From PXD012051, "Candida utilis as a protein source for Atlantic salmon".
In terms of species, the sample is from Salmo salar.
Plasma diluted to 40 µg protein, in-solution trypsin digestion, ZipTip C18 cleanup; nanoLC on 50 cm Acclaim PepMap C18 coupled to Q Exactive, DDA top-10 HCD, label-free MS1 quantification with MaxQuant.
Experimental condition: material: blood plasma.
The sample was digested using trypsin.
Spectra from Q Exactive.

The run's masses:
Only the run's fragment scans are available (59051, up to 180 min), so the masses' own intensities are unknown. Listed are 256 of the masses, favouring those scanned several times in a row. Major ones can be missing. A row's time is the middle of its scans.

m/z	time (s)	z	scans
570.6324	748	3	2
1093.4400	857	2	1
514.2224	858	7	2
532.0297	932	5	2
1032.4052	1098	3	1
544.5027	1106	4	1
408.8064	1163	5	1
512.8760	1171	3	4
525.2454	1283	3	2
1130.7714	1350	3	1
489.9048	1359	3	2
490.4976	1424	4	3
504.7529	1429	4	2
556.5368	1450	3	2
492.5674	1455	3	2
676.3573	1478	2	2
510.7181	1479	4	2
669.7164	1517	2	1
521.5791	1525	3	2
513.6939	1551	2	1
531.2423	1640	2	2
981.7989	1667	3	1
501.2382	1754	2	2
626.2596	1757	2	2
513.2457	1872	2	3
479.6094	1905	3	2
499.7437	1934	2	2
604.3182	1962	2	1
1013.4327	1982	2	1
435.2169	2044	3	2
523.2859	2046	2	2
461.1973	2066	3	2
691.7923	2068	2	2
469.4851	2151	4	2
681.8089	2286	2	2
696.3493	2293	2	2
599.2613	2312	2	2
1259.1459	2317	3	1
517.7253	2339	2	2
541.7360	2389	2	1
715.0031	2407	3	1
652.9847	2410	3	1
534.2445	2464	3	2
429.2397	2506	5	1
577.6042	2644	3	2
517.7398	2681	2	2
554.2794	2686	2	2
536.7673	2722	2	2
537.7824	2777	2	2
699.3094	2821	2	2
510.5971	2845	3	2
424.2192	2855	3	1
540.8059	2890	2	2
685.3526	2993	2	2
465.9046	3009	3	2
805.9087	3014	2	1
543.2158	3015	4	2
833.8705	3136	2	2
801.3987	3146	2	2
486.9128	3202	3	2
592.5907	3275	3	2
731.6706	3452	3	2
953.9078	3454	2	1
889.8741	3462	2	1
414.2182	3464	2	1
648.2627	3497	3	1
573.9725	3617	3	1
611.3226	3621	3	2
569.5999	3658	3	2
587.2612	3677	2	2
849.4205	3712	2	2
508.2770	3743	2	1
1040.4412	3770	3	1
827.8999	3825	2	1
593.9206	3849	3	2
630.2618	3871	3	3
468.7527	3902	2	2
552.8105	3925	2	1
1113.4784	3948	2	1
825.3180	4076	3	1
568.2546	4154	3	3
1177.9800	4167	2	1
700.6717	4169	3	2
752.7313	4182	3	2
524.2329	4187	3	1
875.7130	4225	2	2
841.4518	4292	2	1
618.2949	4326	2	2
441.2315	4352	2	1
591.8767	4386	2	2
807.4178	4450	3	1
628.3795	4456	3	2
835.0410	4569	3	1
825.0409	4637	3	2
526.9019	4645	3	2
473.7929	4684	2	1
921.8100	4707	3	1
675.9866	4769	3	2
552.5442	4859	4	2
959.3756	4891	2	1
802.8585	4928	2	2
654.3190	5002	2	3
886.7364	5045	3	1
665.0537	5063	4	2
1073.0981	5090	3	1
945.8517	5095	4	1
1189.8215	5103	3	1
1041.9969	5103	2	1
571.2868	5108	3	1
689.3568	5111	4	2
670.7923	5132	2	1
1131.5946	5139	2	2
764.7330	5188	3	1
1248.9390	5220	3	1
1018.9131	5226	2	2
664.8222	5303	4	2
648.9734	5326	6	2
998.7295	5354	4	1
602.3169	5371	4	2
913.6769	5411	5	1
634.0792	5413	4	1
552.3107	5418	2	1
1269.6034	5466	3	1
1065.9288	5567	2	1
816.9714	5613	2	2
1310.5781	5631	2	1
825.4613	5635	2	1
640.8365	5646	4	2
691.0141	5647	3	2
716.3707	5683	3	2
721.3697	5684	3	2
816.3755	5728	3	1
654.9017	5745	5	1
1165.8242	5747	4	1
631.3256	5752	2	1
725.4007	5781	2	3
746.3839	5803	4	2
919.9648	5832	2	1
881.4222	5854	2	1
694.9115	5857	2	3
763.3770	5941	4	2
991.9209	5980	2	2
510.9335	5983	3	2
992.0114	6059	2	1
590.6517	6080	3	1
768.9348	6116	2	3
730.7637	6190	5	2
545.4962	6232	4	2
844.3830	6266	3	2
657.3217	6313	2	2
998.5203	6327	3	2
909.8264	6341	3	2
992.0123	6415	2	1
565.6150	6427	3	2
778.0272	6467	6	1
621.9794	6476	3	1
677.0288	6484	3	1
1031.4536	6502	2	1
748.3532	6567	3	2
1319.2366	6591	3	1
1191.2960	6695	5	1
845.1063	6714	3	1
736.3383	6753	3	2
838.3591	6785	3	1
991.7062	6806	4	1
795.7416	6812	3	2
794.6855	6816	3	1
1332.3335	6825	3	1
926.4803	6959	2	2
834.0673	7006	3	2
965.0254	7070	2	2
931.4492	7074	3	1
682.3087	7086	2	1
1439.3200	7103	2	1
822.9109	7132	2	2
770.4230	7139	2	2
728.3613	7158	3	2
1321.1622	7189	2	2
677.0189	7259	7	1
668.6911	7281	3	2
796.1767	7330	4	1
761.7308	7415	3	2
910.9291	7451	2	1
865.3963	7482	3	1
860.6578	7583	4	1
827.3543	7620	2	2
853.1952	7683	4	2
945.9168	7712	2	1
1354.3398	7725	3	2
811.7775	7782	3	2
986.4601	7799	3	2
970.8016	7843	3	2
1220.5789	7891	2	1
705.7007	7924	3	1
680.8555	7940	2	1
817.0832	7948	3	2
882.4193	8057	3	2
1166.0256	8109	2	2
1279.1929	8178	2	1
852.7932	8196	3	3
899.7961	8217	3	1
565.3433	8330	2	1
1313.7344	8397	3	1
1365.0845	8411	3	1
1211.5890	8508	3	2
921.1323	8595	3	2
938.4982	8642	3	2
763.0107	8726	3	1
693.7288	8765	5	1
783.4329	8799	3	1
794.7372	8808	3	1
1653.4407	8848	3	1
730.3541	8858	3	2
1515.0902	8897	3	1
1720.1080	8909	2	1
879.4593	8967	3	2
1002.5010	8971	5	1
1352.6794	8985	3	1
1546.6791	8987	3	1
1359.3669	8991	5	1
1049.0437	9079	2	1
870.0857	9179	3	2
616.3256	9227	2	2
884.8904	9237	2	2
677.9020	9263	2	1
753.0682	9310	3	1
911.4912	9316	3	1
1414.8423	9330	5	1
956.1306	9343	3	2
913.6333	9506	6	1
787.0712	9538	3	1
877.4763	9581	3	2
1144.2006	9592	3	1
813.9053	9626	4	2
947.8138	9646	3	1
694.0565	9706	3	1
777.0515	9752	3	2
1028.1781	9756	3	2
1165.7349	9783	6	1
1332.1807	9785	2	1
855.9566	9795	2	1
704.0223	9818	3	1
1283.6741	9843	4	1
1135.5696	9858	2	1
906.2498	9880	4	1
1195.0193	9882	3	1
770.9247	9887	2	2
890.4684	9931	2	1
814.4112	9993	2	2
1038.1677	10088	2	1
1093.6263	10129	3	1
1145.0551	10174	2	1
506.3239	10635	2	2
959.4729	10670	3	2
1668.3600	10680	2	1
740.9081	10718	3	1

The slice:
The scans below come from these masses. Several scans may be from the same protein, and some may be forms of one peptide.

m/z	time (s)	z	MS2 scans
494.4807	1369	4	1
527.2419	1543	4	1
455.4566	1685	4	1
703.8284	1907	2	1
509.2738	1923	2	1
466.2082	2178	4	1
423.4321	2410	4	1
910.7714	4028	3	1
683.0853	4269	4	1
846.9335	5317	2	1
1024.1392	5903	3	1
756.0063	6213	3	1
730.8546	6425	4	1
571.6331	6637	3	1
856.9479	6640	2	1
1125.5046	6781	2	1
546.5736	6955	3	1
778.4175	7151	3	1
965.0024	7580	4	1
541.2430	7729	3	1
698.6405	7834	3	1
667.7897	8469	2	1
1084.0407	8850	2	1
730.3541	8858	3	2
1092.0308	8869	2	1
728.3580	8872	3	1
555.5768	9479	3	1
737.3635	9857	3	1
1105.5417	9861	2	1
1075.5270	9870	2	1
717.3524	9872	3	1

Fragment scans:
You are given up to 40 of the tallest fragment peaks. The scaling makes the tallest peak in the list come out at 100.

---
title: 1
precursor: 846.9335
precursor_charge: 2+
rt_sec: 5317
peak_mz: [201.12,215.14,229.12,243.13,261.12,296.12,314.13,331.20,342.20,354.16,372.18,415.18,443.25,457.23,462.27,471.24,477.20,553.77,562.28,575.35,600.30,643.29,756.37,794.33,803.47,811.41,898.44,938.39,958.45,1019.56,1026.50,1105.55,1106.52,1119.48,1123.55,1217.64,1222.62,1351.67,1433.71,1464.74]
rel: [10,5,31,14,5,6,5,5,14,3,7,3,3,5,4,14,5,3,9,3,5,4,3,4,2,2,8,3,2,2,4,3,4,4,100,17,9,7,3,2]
Proposed peptide: VEIEVPQSC[Carbamidomethyl]SYILR
Estimated probability: 99%
Ion assignments:
  1123.55 y9
  229.12 b2
  342.20 b3
  243.13 int EI
  471.24 b4
  201.12 a2
  1222.62 y10
  562.28 y9^2
  898.44 y7
  372.18 int EIE
  1351.67 y11
  215.14 int EI-CO
  1026.50 y8
  1106.52 y9-NH3
  443.25 a4
  354.16 int EIE-H2O
  1105.55 y9-H2O
  553.77 y9-NH3^2
  811.41 y6
  1464.74 y12
Likely interfering peptide: YPSEPTTDVEIMALK (2+), giving b2 261.12, y4 462.27, b4 477.20, y5 575.35, y7 803.47, b10 1119.48, y11 1217.64, y13 1433.71

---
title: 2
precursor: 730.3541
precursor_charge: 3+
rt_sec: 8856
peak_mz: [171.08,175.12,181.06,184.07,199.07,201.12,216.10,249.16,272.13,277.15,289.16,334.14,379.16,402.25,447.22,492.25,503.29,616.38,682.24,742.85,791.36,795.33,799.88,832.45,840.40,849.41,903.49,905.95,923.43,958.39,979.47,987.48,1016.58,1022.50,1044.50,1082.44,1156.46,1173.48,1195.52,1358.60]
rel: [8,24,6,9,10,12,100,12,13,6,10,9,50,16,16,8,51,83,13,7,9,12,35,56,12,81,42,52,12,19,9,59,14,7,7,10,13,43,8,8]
Proposed peptide: TNYIVNAMEDIATDITLNR and a sodium ion in place of a proton (+21.982 Da), position not fixed by the fragments
Estimated probability: 90%
Ion assignments:
  216.10 b2
  616.38 y5
  849.41 y15^2
  987.48 y17^2
  832.45 y7
  905.95 y16^2
  503.29 y4
  379.16 b3
  1173.48 b10
  903.49 y8
  799.88 y14^2
  175.12 y1
  402.25 y3
  1016.58 y9
  272.13 y2-NH3
  1156.46 b10-NH3
  840.40 y15-H2O^2
  249.16 int YI-CO
  199.07 b2-NH3
  289.16 y2
  791.36 y14-NH3^2
  492.25 b4
  742.85 y13^2
  1044.50 y18^2
  277.15 int YI

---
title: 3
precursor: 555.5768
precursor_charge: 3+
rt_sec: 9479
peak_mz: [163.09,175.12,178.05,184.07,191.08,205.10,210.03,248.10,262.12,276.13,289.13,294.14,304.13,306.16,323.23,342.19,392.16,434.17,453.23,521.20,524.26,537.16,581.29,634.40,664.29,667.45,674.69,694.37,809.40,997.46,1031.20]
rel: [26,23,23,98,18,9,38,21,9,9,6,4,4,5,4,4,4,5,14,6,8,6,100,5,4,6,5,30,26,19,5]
Proposed peptide: [Carbamyl]-FGADSFGMDLGAFMR
Estimated probability: 85%
Ion assignments:
  581.29 y5
  694.37 y6
  809.40 y7
  163.09 a1
  175.12 y1
  248.10 b2
  997.46 y9
  191.08 b1
  453.23 y3
  276.13 int GAF
  205.10 int FG
  524.26 y4
  289.13 y2-NH3
  521.20 b5
  434.17 b4
  306.16 y2

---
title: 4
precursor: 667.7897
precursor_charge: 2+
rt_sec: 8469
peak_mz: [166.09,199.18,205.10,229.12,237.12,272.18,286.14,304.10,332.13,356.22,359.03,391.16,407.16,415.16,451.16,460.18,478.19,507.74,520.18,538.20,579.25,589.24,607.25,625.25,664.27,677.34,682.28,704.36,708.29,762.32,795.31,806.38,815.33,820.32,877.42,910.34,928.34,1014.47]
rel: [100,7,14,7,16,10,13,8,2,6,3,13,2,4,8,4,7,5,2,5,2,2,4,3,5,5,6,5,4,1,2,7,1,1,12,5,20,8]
Proposed peptide: FGADSFGMDLGAF
Estimated probability: 99%
Ion assignments:
  166.09 y1
  928.34 b9
  237.12 y2
  205.10 b2
  391.16 b4
  286.14 int DLG
  451.16 int FGMD
  304.10 int GMD
  229.12 int DL
  478.19 b5
  682.28 b7
  910.34 b9-H2O
  664.27 b7-H2O
  607.25 b6-H2O
  460.18 b5-H2O
  625.25 b6
  795.31 b8-H2O
  407.16 int DSFG

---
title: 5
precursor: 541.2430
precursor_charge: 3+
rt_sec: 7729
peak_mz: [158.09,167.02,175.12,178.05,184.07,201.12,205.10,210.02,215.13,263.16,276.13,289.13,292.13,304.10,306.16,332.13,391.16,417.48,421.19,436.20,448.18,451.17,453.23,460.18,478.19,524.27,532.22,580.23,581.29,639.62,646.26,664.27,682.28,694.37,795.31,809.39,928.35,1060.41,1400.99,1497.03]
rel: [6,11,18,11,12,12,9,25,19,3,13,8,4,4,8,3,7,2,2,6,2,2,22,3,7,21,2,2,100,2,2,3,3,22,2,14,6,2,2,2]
Compared with scan 3, this peptide measures about 43.00 Da lighter. Shared peaks include scan 3's y1, y2, y3, y4, y5, y6 and y7. Moved by the same mass: that scan's b2 to 205.10, b4 to 391.16, b5 to 478.19.
Proposed peptide: FGADSFGMDLGAFMR
Estimated probability: 99%
Ion assignments:
  581.29 y5
  694.37 y6
  453.23 y3
  524.27 y4
  175.12 y1
  809.39 y7
  276.13 b3
  205.10 b2
  306.16 y2
  289.13 y2-NH3
  391.16 b4
  478.19 b5
  436.20 y3-NH3
  158.09 y1-NH3
  928.35 b9
  292.13 int SFG
  304.10 int GMD
  682.28 b7
  460.18 b5-H2O
  664.27 b7-H2O
  795.31 b8-H2O
  451.17 int FGMD

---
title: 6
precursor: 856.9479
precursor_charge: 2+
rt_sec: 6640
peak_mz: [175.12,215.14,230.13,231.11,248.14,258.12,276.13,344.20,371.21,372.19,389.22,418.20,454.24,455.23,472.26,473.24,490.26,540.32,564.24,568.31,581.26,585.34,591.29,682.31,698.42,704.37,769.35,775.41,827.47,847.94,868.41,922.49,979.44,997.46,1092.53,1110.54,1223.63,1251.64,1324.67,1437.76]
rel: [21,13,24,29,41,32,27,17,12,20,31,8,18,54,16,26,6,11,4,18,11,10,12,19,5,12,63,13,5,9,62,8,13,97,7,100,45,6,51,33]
Proposed peptide: QFLTLLEVSTYNER
Estimated probability: 99%
Ion assignments:
  1110.54 y9
  997.46 y8
  769.35 y6
  868.41 y7
  1324.67 y11
  1223.63 y10
  248.14 a2
  1437.76 y12
  258.12 b2-H2O
  389.22 b3
  276.13 b2
  473.24 b4-NH3
  175.12 y1
  372.19 b3-NH3
  682.31 y5
  472.26 b4-H2O
  215.14 int LT
  979.44 y8-H2O
  371.21 b3-H2O
  581.26 y4
  585.34 b5-H2O
  847.94 parent-H2O^2
  418.20 y3
  1092.53 y9-H2O
  490.26 b4
  698.42 b6-H2O
  827.47 b7-H2O
  564.24 y4-NH3

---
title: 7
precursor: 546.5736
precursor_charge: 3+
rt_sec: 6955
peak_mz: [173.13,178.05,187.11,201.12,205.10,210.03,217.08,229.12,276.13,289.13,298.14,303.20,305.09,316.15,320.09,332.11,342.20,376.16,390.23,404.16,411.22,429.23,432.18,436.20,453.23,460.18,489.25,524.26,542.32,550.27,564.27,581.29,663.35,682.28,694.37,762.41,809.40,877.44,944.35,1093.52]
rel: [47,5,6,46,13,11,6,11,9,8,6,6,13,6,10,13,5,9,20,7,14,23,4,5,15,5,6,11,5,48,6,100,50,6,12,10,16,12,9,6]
Relative to scan 5, the neutral mass is about 15.99 Da heavier. Recurring here: that scan's b2, b3, b7, y3, y4, y5, y6 and y7. Shifted by that mass: that scan's b9 to 944.35.
Proposed peptide: FGADSFGM[Oxidation]DLGAFMR
Estimated probability: 99%
Ion assignments:
  581.29 y5
  809.40 y7
  453.23 y3
  205.10 b2
  694.37 y6
  524.26 y4
  320.09 int GM[Oxidation]D
  276.13 b3
  944.35 b9
  289.13 y2-NH3
  682.28 b7
  436.20 y3-NH3
  460.18 b5-H2O
Likely interfering peptide: SLIDISEDVLC[Carbamidomethyl]SGVK (3+), giving b2 201.12, y3 303.20, y4 390.23, b4 429.23, b5 542.32, y5 550.27, y6 663.35, y7 762.41, y8 877.44, y10 1093.52

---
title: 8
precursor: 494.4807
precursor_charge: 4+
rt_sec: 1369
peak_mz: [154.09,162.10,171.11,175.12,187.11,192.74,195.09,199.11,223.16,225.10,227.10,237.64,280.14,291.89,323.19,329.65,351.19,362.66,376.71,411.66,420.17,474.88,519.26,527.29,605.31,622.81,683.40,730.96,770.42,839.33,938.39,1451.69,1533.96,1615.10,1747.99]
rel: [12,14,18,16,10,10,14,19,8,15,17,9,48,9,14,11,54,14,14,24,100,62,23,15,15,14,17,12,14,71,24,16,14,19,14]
Proposed peptide: RGHEEDDVPEFHSHGVK
Estimated probability: 90%
Ion assignments:
  420.17 b7^2
  839.33 b7
  351.19 b3
  938.39 b8
  519.26 y9^2
  199.11 int PE-CO
  227.10 int PE
  225.10 int HS
  527.29 y5
  195.09 int GH
  323.19 a3
  362.66 b6^2

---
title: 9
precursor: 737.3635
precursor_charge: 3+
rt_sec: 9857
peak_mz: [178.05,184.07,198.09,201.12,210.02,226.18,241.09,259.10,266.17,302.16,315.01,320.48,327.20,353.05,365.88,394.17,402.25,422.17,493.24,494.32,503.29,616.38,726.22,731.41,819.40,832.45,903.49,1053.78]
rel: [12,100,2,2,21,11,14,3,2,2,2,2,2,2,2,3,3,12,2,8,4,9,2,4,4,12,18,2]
Compared with scan 2, the neutral mass is about 21.03 Da heavier. Shared peaks include scan 2's y3, y4, y5, y7 and y8.
Proposed peptide: [Carbamyl]-TNYIVNAMEDIATDITLNR
Estimated probability: 90%
Ion assignments:
  903.49 y8
  241.09 b2-H2O
  832.45 y7
  422.17 b3
  616.38 y5
  503.29 y4
  819.40 b7
  394.17 a3
  259.10 b2
  402.25 y3
  327.20 int IVN

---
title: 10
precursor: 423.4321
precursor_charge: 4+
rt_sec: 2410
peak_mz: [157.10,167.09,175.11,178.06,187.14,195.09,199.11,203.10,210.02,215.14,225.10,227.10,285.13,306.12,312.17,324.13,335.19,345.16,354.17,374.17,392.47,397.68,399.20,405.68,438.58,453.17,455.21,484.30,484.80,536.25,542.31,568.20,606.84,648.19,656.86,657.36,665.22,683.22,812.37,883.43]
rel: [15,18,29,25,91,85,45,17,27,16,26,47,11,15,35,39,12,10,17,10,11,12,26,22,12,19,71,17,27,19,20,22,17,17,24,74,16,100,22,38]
Proposed peptide: GHEEDDVPEFHSHGV
Estimated probability: 99%
Ion assignments:
  683.22 b6
  195.09 b2
  455.21 y8^2
  227.10 int PE
  199.11 int PE-CO
  324.13 b3
  312.17 y3
  175.11 y2
  225.10 int HS
  399.20 y4
  568.20 b5
  812.37 y7
  453.17 b4
  536.25 y5
  167.09 a2
  665.22 b6-H2O
  157.10 y2-H2O
  306.12 b3-H2O
  397.68 y7-H2O^2
  285.13 int FH
  374.17 int PEF

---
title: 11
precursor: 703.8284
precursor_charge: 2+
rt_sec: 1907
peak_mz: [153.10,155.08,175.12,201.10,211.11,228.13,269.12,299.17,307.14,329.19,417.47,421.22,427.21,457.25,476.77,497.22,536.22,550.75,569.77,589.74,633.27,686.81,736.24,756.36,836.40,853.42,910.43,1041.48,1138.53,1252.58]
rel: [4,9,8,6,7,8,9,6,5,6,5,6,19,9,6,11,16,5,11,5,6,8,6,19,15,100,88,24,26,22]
Proposed peptide: GPGGPMGPP[Oxidation]GEQGPR
Estimated probability: 99%
Ion assignments:
  853.42 y8
  910.43 y9
  1138.53 y11
  1041.48 y10
  1252.58 y13
  756.36 y7
  427.21 y8^2
  536.22 b7-H2O
  497.22 b6
  569.77 y11^2
  269.12 b4
  457.25 y4
  155.08 b2
  175.12 y1
  211.11 int PP[Oxidation]
  329.19 y3

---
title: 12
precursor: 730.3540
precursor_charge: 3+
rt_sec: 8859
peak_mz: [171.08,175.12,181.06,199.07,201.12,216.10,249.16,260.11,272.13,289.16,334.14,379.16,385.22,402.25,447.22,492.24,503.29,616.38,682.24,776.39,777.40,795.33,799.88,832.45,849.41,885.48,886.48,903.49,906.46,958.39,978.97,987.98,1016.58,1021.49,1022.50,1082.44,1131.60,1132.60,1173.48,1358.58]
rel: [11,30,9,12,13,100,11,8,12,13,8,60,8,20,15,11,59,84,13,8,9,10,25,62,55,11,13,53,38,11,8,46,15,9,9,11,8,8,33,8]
Same precursor as scan 2 and at about the same time. The peaks in common include scan 2's y3, y4, y5, y7, y8, y9, y14^2 and y15^2.
Proposed peptide: TNYIVNAMEDIATDITLNR with a sodium ion in place of a proton (+21.982 Da); the site is not settled
Estimated probability: 90%
Ion assignments:
  216.10 b2
  616.38 y5
  832.45 y7
  379.16 b3
  503.29 y4
  849.41 y15^2
  903.49 y8
  1173.48 b10
  175.12 y1
  799.88 y14^2
  402.25 y3
  1016.58 y9
  289.16 y2
  199.07 b2-NH3
  272.13 y2-NH3
  492.24 b4
  885.48 y8-H2O
  1132.60 y10+i
  776.39 b7
  978.97 y17-NH3^2
  1131.60 y10
  385.22 y3-NH3

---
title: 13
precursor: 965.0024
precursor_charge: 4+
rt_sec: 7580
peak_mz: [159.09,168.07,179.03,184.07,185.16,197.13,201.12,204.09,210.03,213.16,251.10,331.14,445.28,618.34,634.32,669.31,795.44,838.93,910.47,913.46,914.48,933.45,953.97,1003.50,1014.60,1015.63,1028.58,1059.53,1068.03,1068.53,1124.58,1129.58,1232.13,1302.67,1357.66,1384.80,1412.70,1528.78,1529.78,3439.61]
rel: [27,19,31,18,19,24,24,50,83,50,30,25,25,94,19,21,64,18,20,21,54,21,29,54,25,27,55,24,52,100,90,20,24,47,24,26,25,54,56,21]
Proposed peptide: GEYGVTNVGKQFLTLLEVSTYNERVFDHNVANLK via the M+2 peak
Estimated probability: 55%
Ion assignments:
  1068.53 y18^2+i
  1124.58 y19^2
  795.44 y7
  1003.50 y17^2
  1068.03 y18^2
  953.97 y16^2
  445.28 y4
  1059.53 y18-NH3^2
  910.47 y8

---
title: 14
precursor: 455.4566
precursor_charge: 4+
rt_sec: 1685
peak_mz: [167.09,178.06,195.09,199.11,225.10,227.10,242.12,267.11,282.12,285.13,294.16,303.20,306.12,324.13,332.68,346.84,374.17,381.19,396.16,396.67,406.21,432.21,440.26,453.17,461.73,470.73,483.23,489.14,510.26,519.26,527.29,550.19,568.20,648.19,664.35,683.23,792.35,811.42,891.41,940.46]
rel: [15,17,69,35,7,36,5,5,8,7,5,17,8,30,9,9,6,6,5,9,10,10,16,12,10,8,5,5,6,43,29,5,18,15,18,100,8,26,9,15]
Relative to scan 10, this peptide measures about 128.10 Da heavier. Shared peaks include that scan's b2, b3, b4, b5 and b6. Shifted by that mass: that scan's y2 to 303.20 (y3 here), y3 to 440.26 (y4 here), y4 to 527.29 (y5 here), y5 to 664.35 (y6 here), y7 to 940.46 (y8 here).
Proposed peptide: GHEEDDVPEFHSHGVK
Estimated probability: 99%
Ion assignments:
  683.23 b6
  195.09 b2
  519.26 y9^2
  227.10 int PE
  199.11 int PE-CO
  324.13 b3
  527.29 y5
  811.42 y7
  664.35 y6
  568.20 b5
  303.20 y3
  440.26 y4
  167.09 a2
  940.46 y8
  453.17 b4
  461.73 y8-H2O^2
  406.21 y7^2
  332.68 y6^2
  306.12 b3-H2O
  470.73 y8^2
  282.12 int SHG
  225.10 int HS
  285.13 int FH
  381.19 int SHGV
  374.17 int PEF
  510.26 y9-H2O^2
  294.16 int HGV
  267.11 int HE
  550.19 b5-H2O
  489.14 int EEDD

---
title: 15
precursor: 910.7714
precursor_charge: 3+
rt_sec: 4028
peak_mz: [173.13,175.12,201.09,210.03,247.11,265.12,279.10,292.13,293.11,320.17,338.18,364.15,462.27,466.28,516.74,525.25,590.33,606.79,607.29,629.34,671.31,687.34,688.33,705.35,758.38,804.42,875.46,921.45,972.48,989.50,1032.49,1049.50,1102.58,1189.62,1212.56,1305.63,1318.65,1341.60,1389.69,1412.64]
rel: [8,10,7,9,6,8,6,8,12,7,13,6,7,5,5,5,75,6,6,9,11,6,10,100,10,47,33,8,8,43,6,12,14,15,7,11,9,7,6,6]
Proposed peptide: SLHKYEYQYEAESLNAVN[Deamidated]GASSLR
Estimated probability: 99%
Ion assignments:
  705.35 y7
  590.33 y6
  804.42 y8
  989.50 y10
  875.46 y9
  1189.62 y12
  1102.58 y11
  338.18 b3
  293.11 int YE
  1049.50 b8
  671.31 b10^2
  688.33 y7-NH3
  758.38 b6
  175.12 y1
  629.34 b5
  1318.65 y13
  173.13 a2
  292.13 int YQ
  921.45 b7
  265.12 int YE-CO
  972.48 y10-NH3
  1341.60 b10
  201.09 int EA
  320.17 b3-H2O
  1212.56 b9
  462.27 y4
  687.34 y7-H2O
  364.15 int YEA
  1412.64 b11
  1389.69 y14
  607.29 b9^2+i
  606.79 b9^2
  1032.49 b8-NH3
  525.25 b8^2
  466.28 b4
  516.74 b8-NH3^2

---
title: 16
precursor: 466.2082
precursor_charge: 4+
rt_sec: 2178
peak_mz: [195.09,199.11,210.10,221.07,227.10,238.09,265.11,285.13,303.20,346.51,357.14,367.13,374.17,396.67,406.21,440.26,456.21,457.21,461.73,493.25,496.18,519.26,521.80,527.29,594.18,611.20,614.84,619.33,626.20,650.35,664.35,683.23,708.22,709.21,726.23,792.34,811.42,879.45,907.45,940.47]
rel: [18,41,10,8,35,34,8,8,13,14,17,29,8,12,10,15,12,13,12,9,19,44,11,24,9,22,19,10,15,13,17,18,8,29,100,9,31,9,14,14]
Relative to scan 14, the neutral mass is about 43.01 Da heavier. Recurring here: that scan's y3, y4, y5, y6, y7, y7^2, y8 and y9^2. Moved by the same mass: scan 14's b2 to 238.09, b3 to 367.13, b4 to 496.18, b5 to 611.20, b6 to 726.23.
Proposed peptide: [Carbamyl]-GHEEDDVPEFHSHGVK
Estimated probability: 85%
Ion assignments:
  726.23 b6
  519.26 y9^2
  199.11 int PE-CO
  227.10 int PE
  238.09 b2
  811.42 y7
  367.13 b3
  527.29 y5
  611.20 b5
  496.18 b4
  195.09 int HG
  664.35 y6
  440.26 y4
  940.47 y8
  346.51 y9^3
  303.20 y3
  461.73 y8-H2O^2
  406.21 y7^2
  210.10 a2
  285.13 int FH
  374.17 int PEF
  708.22 b6-H2O

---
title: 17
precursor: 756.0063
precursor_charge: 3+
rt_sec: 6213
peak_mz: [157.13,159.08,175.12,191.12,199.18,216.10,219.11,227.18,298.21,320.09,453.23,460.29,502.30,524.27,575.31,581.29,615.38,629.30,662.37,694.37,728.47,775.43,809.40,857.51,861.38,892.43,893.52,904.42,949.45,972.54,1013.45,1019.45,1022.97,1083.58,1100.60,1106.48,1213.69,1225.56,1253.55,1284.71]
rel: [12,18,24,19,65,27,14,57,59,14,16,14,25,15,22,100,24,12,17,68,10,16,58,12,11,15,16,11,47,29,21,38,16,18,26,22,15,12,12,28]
Against scan 7, this peptide measures about 628.30 Da heavier. Shared peaks include scan 7's y3, y4, y5, y6 and y7. Moved by the same mass: that scan's b3 to 904.42 (b10 here).
Proposed peptide: TGGAADRFGADSFGM[Oxidation]DLGAFMR
Estimated probability: 99%
Ion assignments:
  581.29 y5
  694.37 y6
  809.40 y7
  949.45 y9-CH4SO
  1019.45 b11
  216.10 b3
  175.12 y1
  1106.48 b12
  1013.45 y9
  191.12 int AF-CO
  159.08 b2
  453.23 y3
  892.43 y8-CH4SO
  524.27 y4
  320.09 int GM[Oxidation]D
  219.11 int AF
  1253.55 b13
  629.30 b7
  1225.56 a13
  904.42 b10

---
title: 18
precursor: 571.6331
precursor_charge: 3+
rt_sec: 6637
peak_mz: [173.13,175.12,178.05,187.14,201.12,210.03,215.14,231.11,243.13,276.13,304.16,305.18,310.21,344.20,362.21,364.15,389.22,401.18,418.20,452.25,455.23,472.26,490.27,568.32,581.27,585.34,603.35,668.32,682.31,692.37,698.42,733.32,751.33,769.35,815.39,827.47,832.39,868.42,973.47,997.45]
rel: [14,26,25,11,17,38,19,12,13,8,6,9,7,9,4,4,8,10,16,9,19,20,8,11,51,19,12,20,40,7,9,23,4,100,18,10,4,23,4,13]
Same neutral mass as scan 6, at another charge and at about the same time. The peaks in common include scan 6's b4, y1, y3, y4, y5, y6, y7 and y8.
Proposed peptide: QFLTLLEVSTYNER
Estimated probability: 99%
Ion assignments:
  769.35 y6
  581.27 y4
  682.31 y5
  175.12 y1
  868.42 y7
  472.26 b4-H2O
  585.34 b5-H2O
  215.14 int LT
  418.20 y3
  243.13 int LE
  997.45 y8
  603.35 b5
  187.14 int LT-CO
  401.18 y3-NH3
  827.47 b7-H2O
  698.42 b6-H2O
  344.20 int FLT-H2O
  276.13 b2
  490.27 b4
  389.22 b3
  304.16 y2
  362.21 int FLT
  751.33 y6-H2O

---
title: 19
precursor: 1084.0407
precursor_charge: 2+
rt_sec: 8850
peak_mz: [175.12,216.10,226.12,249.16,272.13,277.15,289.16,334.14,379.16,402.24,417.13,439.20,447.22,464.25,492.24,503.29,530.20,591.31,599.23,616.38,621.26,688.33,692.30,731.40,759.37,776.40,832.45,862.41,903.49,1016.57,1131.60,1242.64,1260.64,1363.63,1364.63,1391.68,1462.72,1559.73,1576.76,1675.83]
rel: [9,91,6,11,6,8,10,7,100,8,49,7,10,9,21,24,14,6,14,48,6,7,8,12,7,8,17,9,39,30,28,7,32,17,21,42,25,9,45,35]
Relative to scan 12, the neutral mass is about 21.97 Da lighter. The peaks in common include that scan's y2, y3, y4, y5, y7, y8, y9 and y10.
Proposed peptide: TNYIVNAMEDIATDITLNR
Estimated probability: 99%
Ion assignments:
  379.16 b3
  216.10 b2
  616.38 y5
  1576.76 y14
  1391.68 y12
  903.49 y8
  1675.83 y15
  1260.64 y11
  1016.57 y9
  1131.60 y10
  1462.72 y13
  503.29 y4
  492.24 b4
  832.45 y7
  731.40 y6
  249.16 int YI-CO
  289.16 y2
  464.25 a4
  1559.73 y14-NH3
  175.12 y1
  776.40 b7
  402.24 y3
  277.15 int YI
  688.33 b6-NH3
  759.37 b7-NH3
  591.31 b5
  272.13 y2-NH3

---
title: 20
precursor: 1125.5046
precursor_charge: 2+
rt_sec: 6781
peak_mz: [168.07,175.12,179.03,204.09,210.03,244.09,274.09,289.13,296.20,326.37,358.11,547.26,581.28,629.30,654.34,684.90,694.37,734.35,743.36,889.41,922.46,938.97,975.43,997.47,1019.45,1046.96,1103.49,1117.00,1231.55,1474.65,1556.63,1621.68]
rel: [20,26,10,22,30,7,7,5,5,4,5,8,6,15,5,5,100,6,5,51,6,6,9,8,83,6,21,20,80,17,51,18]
Against scan 17, this peptide measures about 16.00 Da lighter. Shared peaks include that scan's b7, b11, y1, y5 and y6. Shifted by that mass: that scan's y9 to 997.47.
Proposed peptide: TGGAADRFGADSFGMDLGAFMR
Estimated probability: 90%
Ion assignments:
  694.37 y6
  1019.45 b11
  1231.55 y11
  1556.63 b16
  889.41 y16^2
  175.12 y1
  1117.00 parent-NH3^2
  1474.65 y14
  629.30 b7
  997.47 y9
  244.09 int GAD
  581.28 y5
  289.13 y2-NH3

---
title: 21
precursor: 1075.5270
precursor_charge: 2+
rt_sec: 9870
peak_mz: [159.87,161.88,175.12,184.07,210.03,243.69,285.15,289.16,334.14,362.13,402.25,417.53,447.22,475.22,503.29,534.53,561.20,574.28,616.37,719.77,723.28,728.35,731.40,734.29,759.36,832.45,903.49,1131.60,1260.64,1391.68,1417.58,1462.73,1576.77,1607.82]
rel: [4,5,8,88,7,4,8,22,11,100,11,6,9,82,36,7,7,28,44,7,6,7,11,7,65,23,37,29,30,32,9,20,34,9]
Relative to scan 19, this peptide measures about 17.03 Da lighter. Recurring here: that scan's y6, y7, y8, y10, y11, y12, y13 and y14. Moved by the same mass: that scan's b3 to 362.13, b4 to 475.22, b5 to 574.28, b7 to 759.36.
Proposed peptide: TN[Ammonia-loss]YIVNAMEDIATDITLNR
Estimated probability: 70%
Ion assignments:
  362.13 b3
  475.22 b4
  759.36 b7
  616.37 y5
  903.49 y8
  503.29 y4
  1576.77 y14
  1391.68 y12
  1260.64 y11
  1131.60 y10
  574.28 b5
  832.45 y7
  289.16 y2
  1462.73 y13
  731.40 y6
  402.25 y3
  334.14 a3
  447.22 a4
  285.15 int VNA
  175.12 y1

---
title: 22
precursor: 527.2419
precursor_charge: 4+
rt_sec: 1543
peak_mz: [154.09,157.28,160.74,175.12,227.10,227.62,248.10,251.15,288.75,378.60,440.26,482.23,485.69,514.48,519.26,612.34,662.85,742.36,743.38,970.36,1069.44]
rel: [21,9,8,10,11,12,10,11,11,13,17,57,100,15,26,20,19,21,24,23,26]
Against scan 8, the neutral mass is about 131.04 Da heavier. The peaks in common include that scan's y9^2. Shifted by that mass, divided by the ion's charge: scan 8's b3 to 482.23 (b4 here), b7 to 970.36 (b8 here), b7^2 to 485.69 (b8^2 here), b8 to 1069.44 (b9 here).
Proposed peptide: MRGHEEDDVPEFHSHGVK
Estimated probability: 60%
Ion assignments:
  485.69 b8^2
  482.23 b4
  519.26 y9^2
  1069.44 b9
  970.36 b8
  440.26 y4
  227.10 int PE

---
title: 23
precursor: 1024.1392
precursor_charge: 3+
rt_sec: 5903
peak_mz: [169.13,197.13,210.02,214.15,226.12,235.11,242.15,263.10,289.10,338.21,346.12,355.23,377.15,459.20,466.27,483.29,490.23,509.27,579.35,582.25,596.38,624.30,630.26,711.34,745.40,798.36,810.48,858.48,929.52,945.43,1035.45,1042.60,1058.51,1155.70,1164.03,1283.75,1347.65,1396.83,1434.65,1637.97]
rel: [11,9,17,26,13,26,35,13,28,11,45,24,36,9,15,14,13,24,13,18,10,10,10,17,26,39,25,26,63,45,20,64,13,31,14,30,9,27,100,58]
Proposed peptide: [Formyl]-GM[Oxidation]GGLGGGLGSLGGGDFTSTGHQTTQISSC[Carbamidomethyl]TK
Estimated probability: 30%
Ion assignments:
  1434.65 b17
  1035.45 y20^2
  582.25 y5
  1164.03 y23^2
  1058.51 b13
  1347.65 y12

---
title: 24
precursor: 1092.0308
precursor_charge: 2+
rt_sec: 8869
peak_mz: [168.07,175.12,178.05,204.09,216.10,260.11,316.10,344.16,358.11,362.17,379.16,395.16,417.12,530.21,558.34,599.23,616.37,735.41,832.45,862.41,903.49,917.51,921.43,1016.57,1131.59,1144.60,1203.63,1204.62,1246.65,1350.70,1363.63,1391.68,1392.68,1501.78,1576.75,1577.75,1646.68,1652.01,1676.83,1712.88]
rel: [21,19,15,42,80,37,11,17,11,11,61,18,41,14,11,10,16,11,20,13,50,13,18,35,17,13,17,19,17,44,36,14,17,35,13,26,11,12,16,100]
Compared with scan 19, the neutral mass is about 15.98 Da heavier. The peaks in common include that scan's b2, b3, y1, y5, y7, y8, y9 and y10.
Proposed peptide: TNYIVNAM[Oxidation]EDIATDITLNR
Estimated probability: 90%
Ion assignments:
  216.10 b2
  379.16 b3
  903.49 y8
  1016.57 y9
  832.45 y7
  175.12 y1
  1131.59 y10
  616.37 y5

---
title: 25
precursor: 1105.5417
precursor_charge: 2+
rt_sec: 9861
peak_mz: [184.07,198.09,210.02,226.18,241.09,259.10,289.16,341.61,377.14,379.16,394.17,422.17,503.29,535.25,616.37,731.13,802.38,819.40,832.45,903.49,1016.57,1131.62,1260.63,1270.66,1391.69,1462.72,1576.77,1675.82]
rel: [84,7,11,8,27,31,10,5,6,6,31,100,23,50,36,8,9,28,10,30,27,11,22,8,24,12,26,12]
The same neutral mass as scan 9, in a different charge state and at about the same time. Shared peaks include that scan's b2, b3, b7, y4, y5, y7 and y8.
Proposed peptide: [Carbamyl]-TNYIVNAMEDIATDITLNR
Estimated probability: 90%
Ion assignments:
  422.17 b3
  535.25 b4
  616.37 y5
  394.17 a3
  259.10 b2
  903.49 y8
  819.40 b7
  241.09 b2-H2O
  1016.57 y9
  1576.77 y14
  1391.69 y12
  503.29 y4
  1260.63 y11
  1462.72 y13
  1675.82 y15
  1131.62 y10
  289.16 y2
  832.45 y7
  802.38 b7-NH3

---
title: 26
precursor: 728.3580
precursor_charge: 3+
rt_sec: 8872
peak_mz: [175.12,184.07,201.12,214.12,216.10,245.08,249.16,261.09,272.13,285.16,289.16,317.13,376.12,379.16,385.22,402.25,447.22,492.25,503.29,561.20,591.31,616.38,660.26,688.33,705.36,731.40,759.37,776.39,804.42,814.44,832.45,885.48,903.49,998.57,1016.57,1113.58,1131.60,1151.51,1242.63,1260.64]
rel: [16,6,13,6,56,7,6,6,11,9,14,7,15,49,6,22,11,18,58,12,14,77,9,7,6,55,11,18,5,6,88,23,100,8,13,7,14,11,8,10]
The same neutral mass as scan 24, at another charge and at about the same time. The peaks in common include scan 24's b2, b3, y1, y5, y7, y8, y9 and y10.
Proposed peptide: TNYIVNAM[Oxidation]EDIATDITLNR
Estimated probability: 99%
Ion assignments:
  903.49 y8
  832.45 y7
  616.38 y5
  503.29 y4
  216.10 b2
  731.40 y6
  379.16 b3
  885.48 y8-H2O
  402.25 y3
  492.25 b4
  776.39 b7
  175.12 y1
  289.16 y2
  591.31 b5
  1131.60 y10
  1016.57 y9
  759.37 b7-NH3
  272.13 y2-NH3
  1260.64 y11
  285.16 int VNA
  998.57 y9-H2O
  1242.63 y11-H2O
  688.33 b6-NH3
  1113.58 y10-H2O
  245.08 int ED
  214.12 int VN
  814.44 y7-H2O
  705.36 b6
  385.22 y3-NH3

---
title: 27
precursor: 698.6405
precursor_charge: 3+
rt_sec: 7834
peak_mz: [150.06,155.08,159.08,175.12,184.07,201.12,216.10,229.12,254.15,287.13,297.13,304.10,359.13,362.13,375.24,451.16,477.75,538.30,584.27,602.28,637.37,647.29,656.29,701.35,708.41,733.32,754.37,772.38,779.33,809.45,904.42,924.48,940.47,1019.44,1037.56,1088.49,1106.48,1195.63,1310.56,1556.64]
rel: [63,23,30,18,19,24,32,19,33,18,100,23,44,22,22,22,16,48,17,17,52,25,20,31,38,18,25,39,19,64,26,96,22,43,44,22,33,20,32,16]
Against scan 17, this peptide measures about 172.10 Da lighter. Recurring here: that scan's b2, b3, b10, b11 and b12.
Proposed peptide: TGGAADRFGADSFGMDLGAFM
Estimated probability: 99%
Ion assignments:
  297.13 y2
  150.06 y1
  1019.44 b11
  1106.48 b12
  1310.56 b14
  216.10 b3
  159.08 b2
  904.42 b10
  304.10 int GMD
  451.16 int FGMD
  287.13 b4
  1556.64 b16

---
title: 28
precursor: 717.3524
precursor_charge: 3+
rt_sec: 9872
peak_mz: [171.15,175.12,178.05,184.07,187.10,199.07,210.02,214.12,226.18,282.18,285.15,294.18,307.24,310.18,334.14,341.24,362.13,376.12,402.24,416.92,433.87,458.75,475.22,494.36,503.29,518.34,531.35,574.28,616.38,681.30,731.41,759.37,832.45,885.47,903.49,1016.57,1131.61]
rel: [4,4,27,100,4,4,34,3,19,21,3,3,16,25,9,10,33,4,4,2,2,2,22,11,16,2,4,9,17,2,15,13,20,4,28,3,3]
Relative to scan 19, the neutral mass is about 17.03 Da lighter. Shared peaks include that scan's y3, y4, y5, y6, y7, y8, y9 and y10. Moved by the same mass: that scan's b2 to 199.07, b3 to 362.13, b4 to 475.22, b5 to 574.28, b7 to 759.37.
Proposed peptide: TN[Ammonia-loss]YIVNAMEDIATDITLNR
Estimated probability: 75%
Ion assignments:
  362.13 b3
  903.49 y8
  475.22 b4
  832.45 y7
  616.38 y5
  503.29 y4
  731.41 y6
  759.37 b7
  334.14 a3
  574.28 b5
  885.47 y8-H2O
  175.12 y1
  199.07 b2
  376.12 int MED
  402.24 y3
  1016.57 y9
  214.12 int VN
  285.15 int VNA
  1131.61 y10

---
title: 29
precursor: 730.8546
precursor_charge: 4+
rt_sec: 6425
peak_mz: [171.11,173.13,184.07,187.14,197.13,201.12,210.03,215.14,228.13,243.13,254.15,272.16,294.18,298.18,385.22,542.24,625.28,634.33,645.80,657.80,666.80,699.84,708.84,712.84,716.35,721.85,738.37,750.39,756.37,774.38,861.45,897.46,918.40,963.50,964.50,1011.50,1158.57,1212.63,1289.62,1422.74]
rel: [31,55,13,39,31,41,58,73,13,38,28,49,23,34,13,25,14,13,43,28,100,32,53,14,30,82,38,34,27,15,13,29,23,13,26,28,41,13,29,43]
Proposed peptide: LEDTTITLNIGNDGAM[Oxidation]KFNFHEGTHK via the M+1 peak
Estimated probability: 50%
Ion assignments:
  215.14 a2
  243.13 b2
  756.37 b7-H2O
  542.24 b5-H2O
  774.38 b7
  385.22 y3

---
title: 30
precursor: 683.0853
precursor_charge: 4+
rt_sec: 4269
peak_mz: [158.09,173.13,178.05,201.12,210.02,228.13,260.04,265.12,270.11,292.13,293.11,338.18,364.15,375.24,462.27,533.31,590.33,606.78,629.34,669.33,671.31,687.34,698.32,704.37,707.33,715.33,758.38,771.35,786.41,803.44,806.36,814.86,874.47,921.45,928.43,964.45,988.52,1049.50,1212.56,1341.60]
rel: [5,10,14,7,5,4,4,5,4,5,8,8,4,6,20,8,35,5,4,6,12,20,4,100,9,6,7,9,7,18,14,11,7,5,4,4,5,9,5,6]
Compared with scan 15, the neutral mass is about 0.98 Da lighter. The peaks in common include that scan's b7, b8, b9, b9^2, b10, b10^2, y4 and y6. Moved by the same mass: scan 15's y7 to 704.37, y8 to 803.44, y9 to 874.47, y10 to 988.52.
Proposed peptide: SLHKYEYQYEAESLNAVNGASSLR
Estimated probability: 99%
Ion assignments:
  704.37 y7
  590.33 y6
  687.34 y7-NH3
  462.27 y4
  803.44 y8
  806.36 b13-NH3^2
  671.31 b10^2
  814.86 b13^2
  173.13 a2
  771.35 b12^2
  1049.50 b8
  338.18 b3
  293.11 int YE
  533.31 y5
  786.41 y8-NH3
  201.12 b2
  758.38 b6
  874.47 y9
  1341.60 b10
  375.24 y3
  292.13 int YQ
  265.12 int YE-CO
  988.52 y10
  606.78 b9^2
  158.09 y1-NH3
  921.45 b7
  1212.56 b9
  228.13 int LN
  629.34 b5
  698.32 b11-NH3^2
  364.15 int YEA
  928.43 b15^2

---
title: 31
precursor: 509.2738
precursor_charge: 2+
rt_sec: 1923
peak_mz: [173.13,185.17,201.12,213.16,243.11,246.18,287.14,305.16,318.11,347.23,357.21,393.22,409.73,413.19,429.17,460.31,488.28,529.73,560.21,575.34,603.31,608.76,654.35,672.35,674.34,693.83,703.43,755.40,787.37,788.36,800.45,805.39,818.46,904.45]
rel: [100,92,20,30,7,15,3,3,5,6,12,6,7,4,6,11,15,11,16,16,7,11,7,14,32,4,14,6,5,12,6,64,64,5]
Proposed peptide: IVMADNQVK
Estimated probability: 99%
Ion assignments:
  185.17 a2
  805.39 y7
  674.34 y6
  213.16 b2
  246.18 y2
  488.28 y4
  357.21 y3-NH3
  788.36 y7-NH3
  603.31 y5
  243.11 int NQ
  429.17 int ADNQ
  318.11 int MAD
  904.45 y8
  787.37 y7-H2O
Likely interfering peptide: SIDKDLTVK (2+), giving b2 201.12, y3 347.23, y4 460.31, y5 575.34, b6 672.35, y6 703.43, y7 818.46

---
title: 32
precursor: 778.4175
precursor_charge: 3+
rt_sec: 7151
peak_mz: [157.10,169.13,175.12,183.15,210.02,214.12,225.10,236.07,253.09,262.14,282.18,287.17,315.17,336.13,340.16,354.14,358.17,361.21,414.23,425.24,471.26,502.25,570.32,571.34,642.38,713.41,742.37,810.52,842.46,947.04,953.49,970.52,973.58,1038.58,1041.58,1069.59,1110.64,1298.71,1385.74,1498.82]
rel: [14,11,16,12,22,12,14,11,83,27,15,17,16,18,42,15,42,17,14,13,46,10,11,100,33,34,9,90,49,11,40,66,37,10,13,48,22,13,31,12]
Proposed peptide: DHTSPLALISGMHYPLAQLIR
Estimated probability: 99%
Ion assignments:
  810.52 y7
  253.09 b2
  973.58 y8
  1385.74 y12
  1110.64 y9
  336.13 b3-H2O
  175.12 y1
  354.14 b3
  282.18 int PLA
  225.10 a2
  1298.71 y11
  1498.82 y13
  947.04 y17^2

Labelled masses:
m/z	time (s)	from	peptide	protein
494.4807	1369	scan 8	RGHEEDDVPEFHSHGVK	Fibrinogen alpha chain (A0A1S3N9Y0)
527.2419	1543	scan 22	MRGHEEDDVPEFHSHGVK (uncertain)	Fibrinogen alpha chain (A0A1S3N9Y0), if the peptide is right
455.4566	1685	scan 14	GHEEDDVPEFHSHGVK	Fibrinogen alpha chain (A0A1S3N9Y0)
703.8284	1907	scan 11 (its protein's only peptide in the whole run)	GPGGPMGPP[Oxidation]GEQGPR	a variant or close relative of Collagen alpha-2(I) chain isoform X1 (A0A1S3M538) (rests on one peptide)
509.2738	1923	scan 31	IVMADNQVK	a variant or close relative of apobb.1
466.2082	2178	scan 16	[Carbamyl]-GHEEDDVPEFHSHGVK	Fibrinogen alpha chain (A0A1S3N9Y0)
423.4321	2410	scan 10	GHEEDDVPEFHSHGV	Fibrinogen alpha chain (A0A1S3N9Y0)
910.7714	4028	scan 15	SLHKYEYQYEAESLNAVN[Deamidated]GASSLR	apobb.1
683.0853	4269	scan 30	SLHKYEYQYEAESLNAVNGASSLR	apobb.1
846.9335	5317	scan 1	VEIEVPQSC[Carbamidomethyl]SYILR	apobb.1
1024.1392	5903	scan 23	[Formyl]-GM[Oxidation]GGLGGGLGSLGGGDFTSTGHQTTQISSC[Carbamidomethyl]TK (only a guess)	Fibrinogen alpha chain (A0A1S3N9Y0), if the peptide is right
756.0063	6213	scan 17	TGGAADRFGADSFGM[Oxidation]DLGAFMR	Fibrinogen alpha chain (A0A1S3N9Y0)
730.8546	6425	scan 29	LEDTTITLNIGNDGAM[Oxidation]KFNFHEGTHK via the M+1 peak (uncertain)	a variant or close relative of apobb.1, if the peptide is right
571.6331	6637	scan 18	QFLTLLEVSTYNER	apobb.1
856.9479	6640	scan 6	QFLTLLEVSTYNER	apobb.1
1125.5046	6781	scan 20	TGGAADRFGADSFGMDLGAFMR	Fibrinogen alpha chain (A0A1S3N9Y0)
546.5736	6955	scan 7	FGADSFGM[Oxidation]DLGAFMR	Fibrinogen alpha chain (A0A1S3N9Y0)
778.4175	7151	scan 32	DHTSPLALISGMHYPLAQLIR	apobb.1
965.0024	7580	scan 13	GEYGVTNVGKQFLTLLEVSTYNERVFDHNVANLK via the M+2 peak (uncertain)	apobb.1, if the peptide is right
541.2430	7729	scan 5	FGADSFGMDLGAFMR	Fibrinogen alpha chain (A0A1S3N9Y0)
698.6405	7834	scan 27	TGGAADRFGADSFGMDLGAFM	Fibrinogen alpha chain (A0A1S3N9Y0)
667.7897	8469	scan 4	FGADSFGMDLGAF	Fibrinogen alpha chain (A0A1S3N9Y0)
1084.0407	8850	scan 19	TNYIVNAMEDIATDITLNR	apobb.1
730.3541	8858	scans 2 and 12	TNYIVNAMEDIATDITLNR with a sodium ion in place of a proton (+21.982 Da); the site is not settled	apobb.1
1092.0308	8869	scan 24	TNYIVNAM[Oxidation]EDIATDITLNR	apobb.1
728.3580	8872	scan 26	TNYIVNAM[Oxidation]EDIATDITLNR	apobb.1
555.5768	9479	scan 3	[Carbamyl]-FGADSFGMDLGAFMR	Fibrinogen alpha chain (A0A1S3N9Y0)
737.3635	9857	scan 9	[Carbamyl]-TNYIVNAMEDIATDITLNR	apobb.1
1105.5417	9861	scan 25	[Carbamyl]-TNYIVNAMEDIATDITLNR	apobb.1
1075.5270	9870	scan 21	TN[Ammonia-loss]YIVNAMEDIATDITLNR (uncertain)	apobb.1, if the peptide is right
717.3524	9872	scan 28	TN[Ammonia-loss]YIVNAMEDIATDITLNR (uncertain)	apobb.1, if the peptide is right

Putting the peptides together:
- Scans 1, 2, 6, 9, 12, 15, 18, 19, 24, 25, 26, 30, 31 and 32: 6 peptides of Apolipoprotein B-100 isoform X1 (apobb.1, A0A1S3M8X5) or of its close relatives. Scans 13, 21, 28 and 29 may belong here too.
- Scans 3, 4, 5, 7, 8, 10, 14, 16, 17, 20 and 27: 7 peptides of Fibrinogen alpha chain (LOC106578169, A0A1S3N9Y0). These scans cover residues 446-483 of its 503 residues. Scans 22 and 23 may belong here too.